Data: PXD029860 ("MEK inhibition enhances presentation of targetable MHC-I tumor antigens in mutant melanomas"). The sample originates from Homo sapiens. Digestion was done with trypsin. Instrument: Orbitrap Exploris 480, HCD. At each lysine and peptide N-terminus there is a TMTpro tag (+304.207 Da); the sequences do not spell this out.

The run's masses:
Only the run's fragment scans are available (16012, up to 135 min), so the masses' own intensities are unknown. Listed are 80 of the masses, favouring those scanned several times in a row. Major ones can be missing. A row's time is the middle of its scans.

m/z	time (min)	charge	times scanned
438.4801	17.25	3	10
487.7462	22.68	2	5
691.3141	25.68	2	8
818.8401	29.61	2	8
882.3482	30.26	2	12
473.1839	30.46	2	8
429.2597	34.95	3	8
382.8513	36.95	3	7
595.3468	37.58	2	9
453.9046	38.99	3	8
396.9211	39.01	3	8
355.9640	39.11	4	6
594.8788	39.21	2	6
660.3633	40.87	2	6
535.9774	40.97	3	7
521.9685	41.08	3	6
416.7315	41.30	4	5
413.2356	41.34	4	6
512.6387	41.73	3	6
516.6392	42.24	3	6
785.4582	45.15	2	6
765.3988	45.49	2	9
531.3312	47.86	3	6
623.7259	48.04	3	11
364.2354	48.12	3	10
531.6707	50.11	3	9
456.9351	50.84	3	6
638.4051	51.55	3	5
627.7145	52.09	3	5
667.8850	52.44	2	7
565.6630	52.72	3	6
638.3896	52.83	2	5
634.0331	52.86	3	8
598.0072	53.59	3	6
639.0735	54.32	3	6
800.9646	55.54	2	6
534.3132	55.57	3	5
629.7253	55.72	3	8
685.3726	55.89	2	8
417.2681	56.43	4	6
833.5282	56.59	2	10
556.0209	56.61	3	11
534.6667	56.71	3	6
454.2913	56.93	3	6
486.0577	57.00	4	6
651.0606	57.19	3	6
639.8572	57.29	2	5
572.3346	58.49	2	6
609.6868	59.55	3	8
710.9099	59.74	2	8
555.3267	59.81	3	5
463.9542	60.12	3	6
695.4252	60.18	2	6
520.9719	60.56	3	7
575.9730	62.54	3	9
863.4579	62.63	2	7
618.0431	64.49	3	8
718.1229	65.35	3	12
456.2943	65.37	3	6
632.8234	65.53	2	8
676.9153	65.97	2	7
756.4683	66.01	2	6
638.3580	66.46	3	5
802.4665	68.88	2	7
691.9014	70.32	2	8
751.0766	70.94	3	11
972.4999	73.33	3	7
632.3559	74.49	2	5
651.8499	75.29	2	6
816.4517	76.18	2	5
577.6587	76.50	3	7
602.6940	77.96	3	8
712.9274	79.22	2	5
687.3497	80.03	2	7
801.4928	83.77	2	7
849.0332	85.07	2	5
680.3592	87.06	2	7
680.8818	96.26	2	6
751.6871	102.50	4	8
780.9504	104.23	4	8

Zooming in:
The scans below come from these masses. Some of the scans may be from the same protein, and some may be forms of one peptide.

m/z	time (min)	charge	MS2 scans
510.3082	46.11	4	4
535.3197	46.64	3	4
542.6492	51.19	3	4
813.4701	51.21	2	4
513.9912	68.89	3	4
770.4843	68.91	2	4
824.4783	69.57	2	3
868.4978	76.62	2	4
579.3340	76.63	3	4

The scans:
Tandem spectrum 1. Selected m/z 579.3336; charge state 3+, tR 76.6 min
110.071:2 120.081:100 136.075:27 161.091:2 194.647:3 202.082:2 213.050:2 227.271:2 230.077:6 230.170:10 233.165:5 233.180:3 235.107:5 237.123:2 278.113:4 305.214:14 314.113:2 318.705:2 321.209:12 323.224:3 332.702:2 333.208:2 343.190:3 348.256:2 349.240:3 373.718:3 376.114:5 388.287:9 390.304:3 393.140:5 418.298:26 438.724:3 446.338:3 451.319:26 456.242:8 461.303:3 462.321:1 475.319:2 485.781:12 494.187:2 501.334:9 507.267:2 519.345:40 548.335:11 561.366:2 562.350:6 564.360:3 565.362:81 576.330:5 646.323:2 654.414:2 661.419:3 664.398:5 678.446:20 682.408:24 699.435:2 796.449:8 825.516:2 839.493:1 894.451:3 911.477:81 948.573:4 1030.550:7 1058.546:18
Rank 1: LTYNDFINK (prob. 0.99)
Protein: DNA topoisomerase 2-beta (TOP2B, Q02880) (or a close relative)
Peaks accounted for:
120.081 → imm F
136.075 → imm Y
202.082 → ND-CO internal
230.077 → ND internal
278.113 → YN internal
305.214 → intact tag
390.304 → a1
393.140 → YND internal
418.298 → b1
451.319 → y1
494.187 → TYND internal
501.334 → b2-H2O
519.345 → b2
548.335 → y2-NH3
565.362 → y2
654.414 → a3
661.419 → y3-NH3
664.398 → b3-H2O
678.446 → y3
682.408 → b3
796.449 → b4
825.516 → y4
894.451 → b5-NH3
911.477 → b5
1030.550 → a6
1058.546 → b6

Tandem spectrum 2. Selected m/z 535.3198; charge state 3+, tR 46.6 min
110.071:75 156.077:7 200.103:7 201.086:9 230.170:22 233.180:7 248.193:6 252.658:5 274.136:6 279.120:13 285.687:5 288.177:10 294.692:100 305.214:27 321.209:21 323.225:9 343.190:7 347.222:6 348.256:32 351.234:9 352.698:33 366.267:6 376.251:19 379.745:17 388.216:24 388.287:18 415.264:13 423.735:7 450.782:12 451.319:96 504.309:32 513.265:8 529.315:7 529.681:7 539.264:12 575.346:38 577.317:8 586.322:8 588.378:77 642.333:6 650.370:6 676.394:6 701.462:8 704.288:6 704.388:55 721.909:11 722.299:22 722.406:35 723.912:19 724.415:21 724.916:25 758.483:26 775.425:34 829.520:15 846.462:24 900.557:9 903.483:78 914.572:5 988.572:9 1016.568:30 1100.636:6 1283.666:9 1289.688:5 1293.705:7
Rank 1: AQAEAAGLHK (prob. 0.99)
Protein: DNA topoisomerase 2-beta (TOP2B, Q02880)
Peaks accounted for:
110.071 → imm H
200.103 → QA internal
201.086 → AE internal
294.692 → y2(2+)
305.214 → intact tag
348.256 → a1
351.234 → y3(2+)
376.251 → b1
379.745 → y4(2+)
415.264 → y5(2+)
450.782 → y6(2+)
451.319 → y1
504.309 → b2
529.315 → p-H2O(3+)
575.346 → b3
577.317 → b9(2+)
588.378 → y2
676.394 → a4
701.462 → y3
704.388 → b4
758.483 → y4
775.425 → b5
829.520 → y5
846.462 → b6
900.557 → y6
903.483 → b7
988.572 → a8
1016.568 → b8
1100.636 → y8

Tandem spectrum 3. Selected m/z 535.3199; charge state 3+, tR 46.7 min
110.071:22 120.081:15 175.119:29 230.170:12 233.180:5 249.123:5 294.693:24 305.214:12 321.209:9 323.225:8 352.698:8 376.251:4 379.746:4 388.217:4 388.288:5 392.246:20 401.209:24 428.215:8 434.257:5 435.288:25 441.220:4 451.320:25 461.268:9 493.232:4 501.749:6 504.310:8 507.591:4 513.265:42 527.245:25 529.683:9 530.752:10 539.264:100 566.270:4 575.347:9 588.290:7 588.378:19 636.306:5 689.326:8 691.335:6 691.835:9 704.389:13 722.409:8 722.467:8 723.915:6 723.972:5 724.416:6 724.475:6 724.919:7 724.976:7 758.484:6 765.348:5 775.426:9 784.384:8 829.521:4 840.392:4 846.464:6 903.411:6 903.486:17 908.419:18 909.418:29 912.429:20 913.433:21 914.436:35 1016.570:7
Same precursor as scan 2 and at about the same time. Recurring here: that scan's b7, b8, y1, y2, y2(2+), y4, y4(2+) and y5.
Rank 1: AQAEAAGLHK (prob. 0.99)
Protein: DNA topoisomerase 2-beta (TOP2B, Q02880)
Peaks accounted for:
110.071 → imm H
294.693 → y2(2+)
305.214 → intact tag
376.251 → b1
379.746 → y4(2+)
451.320 → y1
504.310 → b2
575.347 → b3
588.378 → y2
704.389 → b4
758.484 → y4
775.426 → b5
829.521 → y5
846.464 → b6
903.486 → b7
1016.570 → b8

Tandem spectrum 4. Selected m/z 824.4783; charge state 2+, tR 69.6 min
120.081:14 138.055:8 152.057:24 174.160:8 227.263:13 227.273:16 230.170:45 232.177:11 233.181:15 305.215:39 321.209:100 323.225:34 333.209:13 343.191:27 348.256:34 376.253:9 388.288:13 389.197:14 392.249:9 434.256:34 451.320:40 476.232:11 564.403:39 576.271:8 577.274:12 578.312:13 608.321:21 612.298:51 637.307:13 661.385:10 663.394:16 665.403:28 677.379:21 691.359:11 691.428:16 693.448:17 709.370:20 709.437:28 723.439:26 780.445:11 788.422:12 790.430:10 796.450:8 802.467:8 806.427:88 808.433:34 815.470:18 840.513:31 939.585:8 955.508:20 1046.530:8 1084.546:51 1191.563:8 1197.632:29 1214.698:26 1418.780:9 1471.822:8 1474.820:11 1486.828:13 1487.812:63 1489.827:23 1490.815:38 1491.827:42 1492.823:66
Rank 1: ESSTVFELK (prob. 0.99)
Protein: Elongin-B (ELOB, Q15370)
Peaks accounted for:
120.081 → imm F
305.215 → intact tag
434.256 → b1
451.320 → y1
564.403 → y2
608.321 → b3
691.359 → b4-H2O
693.448 → y3
709.370 → b4
780.445 → a5
790.430 → b5-H2O
808.433 → b5
815.470 → p-H2O(2+)
840.513 → y4
939.585 → y5
955.508 → b6
1084.546 → b7
1197.632 → b8
1214.698 → y8

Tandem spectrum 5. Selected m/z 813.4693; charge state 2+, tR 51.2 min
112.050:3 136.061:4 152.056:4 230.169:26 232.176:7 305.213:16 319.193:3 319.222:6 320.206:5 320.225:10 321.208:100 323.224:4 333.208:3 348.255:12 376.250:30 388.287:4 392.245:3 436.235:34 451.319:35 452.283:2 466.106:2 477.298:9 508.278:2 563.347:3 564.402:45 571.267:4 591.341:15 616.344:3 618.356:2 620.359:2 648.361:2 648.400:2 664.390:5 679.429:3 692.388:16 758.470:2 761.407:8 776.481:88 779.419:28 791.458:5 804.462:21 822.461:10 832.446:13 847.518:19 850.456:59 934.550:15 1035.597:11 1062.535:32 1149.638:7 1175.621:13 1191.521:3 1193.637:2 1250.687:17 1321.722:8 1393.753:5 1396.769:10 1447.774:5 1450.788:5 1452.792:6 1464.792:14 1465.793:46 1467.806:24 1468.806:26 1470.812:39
Rank 1: ATNTSAPDLK (prob. 0.99)
Protein: Microtubule-associated protein 4 (MAP4, P27816)
Peaks accounted for:
305.213 → intact tag
348.255 → a1
376.250 → b1
451.319 → y1
477.298 → b2
563.347 → a3
564.402 → y2
591.341 → b3
664.390 → a4
679.429 → y3
692.388 → b4
758.470 → y4-H2O
761.407 → b5-H2O
776.481 → y4
779.419 → b5
804.462 → p-H2O(2+)
822.461 → a6
832.446 → b6-H2O
847.518 → y5
850.456 → b6
934.550 → y6
1035.597 → y7
1062.535 → b8
1149.638 → y8
1175.621 → b9
1250.687 → y9

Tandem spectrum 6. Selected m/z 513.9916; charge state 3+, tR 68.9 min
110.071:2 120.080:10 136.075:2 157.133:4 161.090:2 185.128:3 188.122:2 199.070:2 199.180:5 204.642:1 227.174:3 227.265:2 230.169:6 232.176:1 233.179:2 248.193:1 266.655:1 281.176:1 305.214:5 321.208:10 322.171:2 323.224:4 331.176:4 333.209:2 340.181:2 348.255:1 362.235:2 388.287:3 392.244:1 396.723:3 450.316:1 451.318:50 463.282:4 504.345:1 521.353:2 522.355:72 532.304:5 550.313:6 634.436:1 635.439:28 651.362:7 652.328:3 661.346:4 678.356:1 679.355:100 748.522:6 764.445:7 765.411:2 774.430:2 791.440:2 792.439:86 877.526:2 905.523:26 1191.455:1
Rank 1: GTSELLLAK (prob. 0.99)
Protein: Arf-GAP with SH3 domain, ANK repeat and PH domain-containing protein 1 (ASAP1, Q9ULH1) (or a close relative)
Peaks accounted for:
157.133 → LA-CO internal
185.128 → LA internal
199.180 → LL-CO internal
227.174 → LL internal
305.214 → intact tag
362.235 → b1
451.318 → y1
463.282 → b2
504.345 → y2-H2O
522.355 → y2
532.304 → b3-H2O
550.313 → b3
635.439 → y3
651.362 → a4
661.346 → b4-H2O
679.355 → b4
748.522 → y4
764.445 → a5
774.430 → b5-H2O
792.439 → b5
877.526 → a6
905.523 → b6

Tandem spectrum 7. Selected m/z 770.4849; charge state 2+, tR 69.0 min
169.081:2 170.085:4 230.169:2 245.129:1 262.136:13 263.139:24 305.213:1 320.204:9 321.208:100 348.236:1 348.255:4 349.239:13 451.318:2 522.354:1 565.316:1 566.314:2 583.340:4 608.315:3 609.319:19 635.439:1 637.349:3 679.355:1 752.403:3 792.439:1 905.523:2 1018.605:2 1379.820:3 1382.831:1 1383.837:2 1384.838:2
Same neutral mass as scan 6, at another charge and at about the same time. Recurring here: that scan's b4, b5, b6, y1, y2 and y3.
Rank 1: GTSELLLAK (prob. 0.90)
Protein: Arf-GAP with SH3 domain, ANK repeat and PH domain-containing protein 1 (ASAP1, Q9ULH1) (or a close relative)
Peaks accounted for:
305.213 → intact tag
451.318 → y1
522.354 → y2
635.439 → y3
679.355 → b4
792.439 → b5
905.523 → b6
1018.605 → b7

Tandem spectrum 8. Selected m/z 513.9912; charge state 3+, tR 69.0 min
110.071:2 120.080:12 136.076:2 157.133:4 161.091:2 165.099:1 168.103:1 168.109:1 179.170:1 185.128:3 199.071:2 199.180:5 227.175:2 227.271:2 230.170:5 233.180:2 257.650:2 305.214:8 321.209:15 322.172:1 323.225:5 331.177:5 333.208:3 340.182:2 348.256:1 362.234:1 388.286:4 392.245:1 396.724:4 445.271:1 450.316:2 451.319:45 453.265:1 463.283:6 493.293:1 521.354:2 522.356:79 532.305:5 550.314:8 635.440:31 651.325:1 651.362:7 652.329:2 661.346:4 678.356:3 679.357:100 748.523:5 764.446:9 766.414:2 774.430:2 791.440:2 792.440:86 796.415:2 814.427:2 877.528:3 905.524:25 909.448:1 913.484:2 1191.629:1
Same precursor as scan 6 and at about the same time. The peaks in common include that scan's b3, b4, b5, b6, y1, y2, y3 and y4.
Rank 1: GTSELLLAK (prob. 0.99)
Protein: Arf-GAP with SH3 domain, ANK repeat and PH domain-containing protein 1 (ASAP1, Q9ULH1) (or a close relative)
Peaks accounted for:
157.133 → LA-CO internal
185.128 → LA internal
199.180 → LL-CO internal
227.175 → LL internal
305.214 → intact tag
362.234 → b1
445.271 → b2-H2O
451.319 → y1
463.283 → b2
522.356 → y2
532.305 → b3-H2O
550.314 → b3
635.440 → y3
651.362 → a4
661.346 → b4-H2O
679.357 → b4
748.523 → y4
764.446 → a5
774.430 → b5-H2O
792.440 → b5
877.528 → a6
905.524 → b6

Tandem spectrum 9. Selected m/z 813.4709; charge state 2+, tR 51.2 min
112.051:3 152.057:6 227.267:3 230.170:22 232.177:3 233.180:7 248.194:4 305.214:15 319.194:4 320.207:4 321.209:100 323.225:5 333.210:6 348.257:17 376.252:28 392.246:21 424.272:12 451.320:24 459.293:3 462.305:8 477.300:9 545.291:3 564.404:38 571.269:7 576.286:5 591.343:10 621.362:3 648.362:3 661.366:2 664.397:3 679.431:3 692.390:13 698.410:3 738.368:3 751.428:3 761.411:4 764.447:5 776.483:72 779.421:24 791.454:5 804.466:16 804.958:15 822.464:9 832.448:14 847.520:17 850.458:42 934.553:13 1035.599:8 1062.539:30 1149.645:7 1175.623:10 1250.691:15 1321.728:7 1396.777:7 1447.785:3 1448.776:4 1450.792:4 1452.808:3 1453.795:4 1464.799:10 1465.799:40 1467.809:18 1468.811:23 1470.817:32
Same precursor as scan 5 and at about the same time. Recurring here: that scan's y2, y3, y4, y5, y6, y7, y8 and y9.
Rank 1: ATNTSAPDLK (prob. 0.99)
Protein: Microtubule-associated protein 4 (MAP4, P27816)
Peaks accounted for:
305.214 → intact tag
348.257 → a1
376.252 → b1
451.320 → y1
459.293 → b2-H2O
477.300 → b2
564.404 → y2
591.343 → b3
664.397 → a4
679.431 → y3
692.390 → b4
751.428 → a5
761.411 → b5-H2O
776.483 → y4
779.421 → b5
804.466 → p-H2O(2+)
804.958 → p-NH3(2+)
822.464 → a6
832.448 → b6-H2O
847.520 → y5
850.458 → b6
934.553 → y6
1035.599 → y7
1062.539 → b8
1149.645 → y8
1175.623 → b9
1250.691 → y9

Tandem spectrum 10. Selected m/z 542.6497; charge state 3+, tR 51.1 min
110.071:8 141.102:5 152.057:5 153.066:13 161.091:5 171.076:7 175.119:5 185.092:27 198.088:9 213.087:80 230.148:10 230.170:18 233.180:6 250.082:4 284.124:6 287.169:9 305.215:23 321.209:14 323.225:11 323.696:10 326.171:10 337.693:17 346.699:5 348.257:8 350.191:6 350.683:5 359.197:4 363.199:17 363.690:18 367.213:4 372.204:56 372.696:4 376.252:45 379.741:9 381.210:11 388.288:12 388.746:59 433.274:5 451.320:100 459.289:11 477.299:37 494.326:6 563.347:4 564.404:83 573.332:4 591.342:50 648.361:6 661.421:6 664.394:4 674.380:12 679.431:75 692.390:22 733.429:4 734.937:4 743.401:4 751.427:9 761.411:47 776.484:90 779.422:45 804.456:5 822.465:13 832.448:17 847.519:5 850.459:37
Same neutral mass as scan 9, at another charge and at about the same time. Recurring here: that scan's b4, b5, b6, y1, y2, y3, y4 and y5.
Rank 1: ATNTSAPDLK (prob. 0.99)
Protein: Microtubule-associated protein 4 (MAP4, P27816)
Peaks accounted for:
185.092 → PD-CO internal
213.087 → PD internal
284.124 → APD internal
305.215 → intact tag
326.171 → PDL internal
348.257 → a1
376.252 → b1
379.741 → y4-H2O(2+)
388.746 → y4(2+)
451.320 → y1
459.289 → b2-H2O
477.299 → b2
563.347 → a3
564.404 → y2
573.332 → b3-H2O
591.342 → b3
661.421 → y3-H2O
664.394 → a4
674.380 → b4-H2O
679.431 → y3
692.390 → b4
751.427 → a5
761.411 → b5-H2O
776.484 → y4
779.422 → b5
822.465 → a6
832.448 → b6-H2O
847.519 → y5
850.459 → b6

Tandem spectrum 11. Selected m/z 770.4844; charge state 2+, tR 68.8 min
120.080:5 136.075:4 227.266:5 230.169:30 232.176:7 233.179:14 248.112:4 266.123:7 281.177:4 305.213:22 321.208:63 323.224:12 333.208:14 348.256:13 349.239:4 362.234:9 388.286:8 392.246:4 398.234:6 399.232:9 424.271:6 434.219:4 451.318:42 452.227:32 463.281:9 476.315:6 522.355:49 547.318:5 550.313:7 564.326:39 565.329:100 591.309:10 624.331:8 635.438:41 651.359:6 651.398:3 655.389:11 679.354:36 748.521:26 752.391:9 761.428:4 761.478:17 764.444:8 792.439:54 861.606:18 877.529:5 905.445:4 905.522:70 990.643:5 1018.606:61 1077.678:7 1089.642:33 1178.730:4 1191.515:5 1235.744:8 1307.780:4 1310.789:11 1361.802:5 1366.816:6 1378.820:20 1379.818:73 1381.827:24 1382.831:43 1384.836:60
Same precursor as scan 7 and at about the same time. Recurring here: scan 7's b4, b5, b6, b7, y1, y2 and y3.
Rank 1: GTSELLLAK (prob. 0.99)
Protein: Arf-GAP with SH3 domain, ANK repeat and PH domain-containing protein 1 (ASAP1, Q9ULH1) (or a close relative)
Peaks accounted for:
305.213 → intact tag
362.234 → b1
451.318 → y1
463.281 → b2
522.355 → y2
550.313 → b3
635.438 → y3
651.359 → a4
679.354 → b4
748.521 → y4
761.478 → p-H2O(2+)
764.444 → a5
792.439 → b5
861.606 → y5
877.529 → a6
905.522 → b6
990.643 → y6
1018.606 → b7
1077.678 → y7
1089.642 → b8
1178.730 → y8

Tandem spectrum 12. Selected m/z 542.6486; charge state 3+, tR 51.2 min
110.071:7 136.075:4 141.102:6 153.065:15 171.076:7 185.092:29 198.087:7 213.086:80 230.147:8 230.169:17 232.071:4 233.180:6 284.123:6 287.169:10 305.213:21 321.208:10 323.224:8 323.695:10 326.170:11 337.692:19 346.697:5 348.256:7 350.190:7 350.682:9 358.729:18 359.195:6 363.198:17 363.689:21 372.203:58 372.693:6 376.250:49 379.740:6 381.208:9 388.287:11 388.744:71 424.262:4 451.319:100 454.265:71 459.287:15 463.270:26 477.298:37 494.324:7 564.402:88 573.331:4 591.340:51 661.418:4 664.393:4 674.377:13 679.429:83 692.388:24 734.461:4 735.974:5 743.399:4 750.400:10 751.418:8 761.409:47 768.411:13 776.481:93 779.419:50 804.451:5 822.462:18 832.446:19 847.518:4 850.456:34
The same neutral mass as scan 5, at another charge and at about the same time. Recurring here: that scan's b4, b5, b6, y1, y2, y3, y4 and y5.
Rank 1: ATNTSAPDLK (prob. 0.99)
Protein: Microtubule-associated protein 4 (MAP4, P27816)
Peaks accounted for:
185.092 → PD-CO internal
213.086 → PD internal
284.123 → APD internal
305.213 → intact tag
326.170 → PDL internal
348.256 → a1
376.250 → b1
379.740 → y4-H2O(2+)
388.744 → y4(2+)
424.262 → y5(2+)
451.319 → y1
459.287 → b2-H2O
477.298 → b2
564.402 → y2
573.331 → b3-H2O
591.340 → b3
661.418 → y3-H2O
664.393 → a4
674.377 → b4-H2O
679.429 → y3
692.388 → b4
761.409 → b5-H2O
776.481 → y4
779.419 → b5
822.462 → a6
832.446 → b6-H2O
847.518 → y5
850.456 → b6

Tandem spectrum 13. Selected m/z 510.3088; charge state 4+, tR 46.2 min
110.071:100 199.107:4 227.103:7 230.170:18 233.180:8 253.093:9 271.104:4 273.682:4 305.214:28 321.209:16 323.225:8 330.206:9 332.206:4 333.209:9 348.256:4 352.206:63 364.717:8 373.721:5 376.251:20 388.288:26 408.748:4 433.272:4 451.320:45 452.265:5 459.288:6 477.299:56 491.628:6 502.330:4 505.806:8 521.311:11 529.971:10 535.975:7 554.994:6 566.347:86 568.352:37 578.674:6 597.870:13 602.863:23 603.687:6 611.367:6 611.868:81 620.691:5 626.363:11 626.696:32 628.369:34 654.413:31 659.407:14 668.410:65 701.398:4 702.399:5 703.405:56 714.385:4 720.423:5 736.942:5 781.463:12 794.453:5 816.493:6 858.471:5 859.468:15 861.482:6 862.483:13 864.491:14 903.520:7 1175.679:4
Rank 1: ATPEKSLHDK (prob. 0.99)
Protein: DNA topoisomerase 2-beta (TOP2B, Q02880)
Peaks accounted for:
110.071 → imm H
199.107 → TP internal
227.103 → PE internal
253.093 → HD internal
305.214 → intact tag
348.256 → a1
352.206 → y3(2+)
376.251 → b1
408.748 → y4(2+)
451.320 → y1
452.265 → y5(2+)
459.288 → b2-H2O
477.299 → b2
491.628 → b8(3+)
505.806 → p-H2O(4+)
521.311 → y8(3+)
529.971 → b9(3+)
554.994 → y9(3+)
566.347 → y2
568.352 → b5(2+)
602.863 → b6-H2O(2+)
611.868 → b6(2+)
659.407 → b7-H2O(2+)
668.410 → b7(2+)
736.942 → b8(2+)
781.463 → y8(2+)
794.453 → b9(2+)
816.493 → y4
903.520 → y5

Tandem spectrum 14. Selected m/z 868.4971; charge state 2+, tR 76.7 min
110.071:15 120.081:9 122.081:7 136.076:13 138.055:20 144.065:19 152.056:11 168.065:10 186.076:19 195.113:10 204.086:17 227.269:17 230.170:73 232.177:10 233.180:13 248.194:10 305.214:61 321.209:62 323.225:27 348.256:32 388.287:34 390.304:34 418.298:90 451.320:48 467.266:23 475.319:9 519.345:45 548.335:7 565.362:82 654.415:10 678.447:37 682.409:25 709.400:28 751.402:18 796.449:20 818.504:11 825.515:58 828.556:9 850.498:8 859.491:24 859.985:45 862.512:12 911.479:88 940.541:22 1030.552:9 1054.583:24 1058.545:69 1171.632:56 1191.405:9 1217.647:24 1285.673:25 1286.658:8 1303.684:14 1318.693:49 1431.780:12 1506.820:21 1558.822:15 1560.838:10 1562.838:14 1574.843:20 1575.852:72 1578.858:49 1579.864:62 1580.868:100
Same neutral mass as scan 1, at another charge and at about the same time. Shared peaks include scan 1's b3, b4, b5, b6, y1, y2, y3 and y4.
Rank 1: LTYNDFINK (prob. 0.99)
Protein: DNA topoisomerase 2-beta (TOP2B, Q02880) (or a close relative)
Peaks accounted for:
120.081 → imm F
136.076 → imm Y
305.214 → intact tag
390.304 → a1
418.298 → b1
451.320 → y1
519.345 → b2
548.335 → y2-NH3
565.362 → y2
654.415 → a3
678.447 → y3
682.409 → b3
796.449 → b4
825.515 → y4
859.491 → p-H2O(2+)
859.985 → p-NH3(2+)
911.479 → b5
940.541 → y5
1030.552 → a6
1054.583 → y6
1058.545 → b6
1171.632 → b7
1217.647 → y7
1285.673 → b8
1318.693 → y8

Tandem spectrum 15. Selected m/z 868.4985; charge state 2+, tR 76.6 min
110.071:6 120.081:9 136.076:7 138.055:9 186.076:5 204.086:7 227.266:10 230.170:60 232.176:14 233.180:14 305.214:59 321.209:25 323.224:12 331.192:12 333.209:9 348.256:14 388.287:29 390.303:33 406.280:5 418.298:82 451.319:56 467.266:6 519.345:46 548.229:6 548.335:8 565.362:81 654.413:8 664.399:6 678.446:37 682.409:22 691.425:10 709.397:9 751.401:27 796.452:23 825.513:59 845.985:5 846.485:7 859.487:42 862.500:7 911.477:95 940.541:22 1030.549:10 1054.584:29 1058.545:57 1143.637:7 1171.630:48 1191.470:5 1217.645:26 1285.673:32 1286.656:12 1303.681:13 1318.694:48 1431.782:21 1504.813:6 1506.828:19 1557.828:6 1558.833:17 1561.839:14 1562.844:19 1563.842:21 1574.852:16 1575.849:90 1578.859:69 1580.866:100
Same precursor as scan 14 and at about the same time. The peaks in common include scan 14's y1, y2, y3, y4, y5, y6, y7 and y8.
Rank 1: LTYNDFINK (prob. 0.99)
Protein: DNA topoisomerase 2-beta (TOP2B, Q02880) (or a close relative)
Peaks accounted for:
120.081 → imm F
136.076 → imm Y
305.214 → intact tag
390.303 → a1
418.298 → b1
451.319 → y1
519.345 → b2
548.335 → y2-NH3
565.362 → y2
654.413 → a3
664.399 → b3-H2O
678.446 → y3
682.409 → b3
796.452 → b4
825.513 → y4
859.487 → p-H2O(2+)
911.477 → b5
940.541 → y5
1030.549 → a6
1054.584 → y6
1058.545 → b6
1143.637 → a7
1171.630 → b7
1217.645 → y7
1285.673 → b8
1318.694 → y8

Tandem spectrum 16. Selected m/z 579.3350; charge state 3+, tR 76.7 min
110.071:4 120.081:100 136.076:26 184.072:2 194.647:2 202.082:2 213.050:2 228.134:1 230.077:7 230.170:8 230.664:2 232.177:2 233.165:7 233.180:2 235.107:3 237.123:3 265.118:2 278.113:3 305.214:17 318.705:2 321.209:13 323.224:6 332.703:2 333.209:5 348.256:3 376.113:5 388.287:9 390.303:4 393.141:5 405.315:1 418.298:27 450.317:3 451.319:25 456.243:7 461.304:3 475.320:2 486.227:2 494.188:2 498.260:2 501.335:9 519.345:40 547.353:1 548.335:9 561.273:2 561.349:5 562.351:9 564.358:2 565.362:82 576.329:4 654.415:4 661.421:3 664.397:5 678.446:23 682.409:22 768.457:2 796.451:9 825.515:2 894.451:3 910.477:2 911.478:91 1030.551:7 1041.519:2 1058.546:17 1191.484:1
Same neutral mass as scan 15, at another charge and at about the same time. Shared peaks include scan 15's b3, b4, b5, b6, y1, y2, y3 and y4.
Rank 1: LTYNDFINK (prob. 0.99)
Protein: DNA topoisomerase 2-beta (TOP2B, Q02880) (or a close relative)
Peaks accounted for:
120.081 → imm F
136.076 → imm Y
202.082 → ND-CO internal
228.134 → IN internal
230.077 → ND internal
237.123 → TY-CO internal
265.118 → TY internal
278.113 → YN internal
305.214 → intact tag
390.303 → a1
393.141 → YND internal
418.298 → b1
451.319 → y1
494.188 → TYND internal
501.335 → b2-H2O
519.345 → b2
547.353 → y2-H2O
548.335 → y2-NH3
565.362 → y2
654.415 → a3
661.421 → y3-NH3
664.397 → b3-H2O
678.446 → y3
682.409 → b3
768.457 → a4
796.451 → b4
825.515 → y4
894.451 → b5-NH3
911.478 → b5
1030.551 → a6
1041.519 → b6-NH3
1058.546 → b6

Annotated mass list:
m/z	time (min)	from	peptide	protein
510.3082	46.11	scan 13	ATPEKSLHDK	TOP2B
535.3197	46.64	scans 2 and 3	AQAEAAGLHK	TOP2B
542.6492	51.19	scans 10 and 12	ATNTSAPDLK	MAP4
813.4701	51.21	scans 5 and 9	ATNTSAPDLK	MAP4
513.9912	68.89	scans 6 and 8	GTSELLLAK	ASAP1 (or a close relative)
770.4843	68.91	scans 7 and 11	GTSELLLAK	ASAP1 (or a close relative)
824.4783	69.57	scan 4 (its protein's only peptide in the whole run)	ESSTVFELK	ELOB (rests on one peptide)
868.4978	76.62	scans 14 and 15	LTYNDFINK	TOP2B (or a close relative)
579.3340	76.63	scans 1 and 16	LTYNDFINK	TOP2B (or a close relative)

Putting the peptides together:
- Scans 1, 2, 3, 13, 14, 15 and 16: 3 peptides of DNA topoisomerase 2-beta (TOP2B, Q02880). These scans cover residues 714-722, 999-1008 and 1430-1439 of its 1626 residues. 1 of the peptides could also come from a close relative.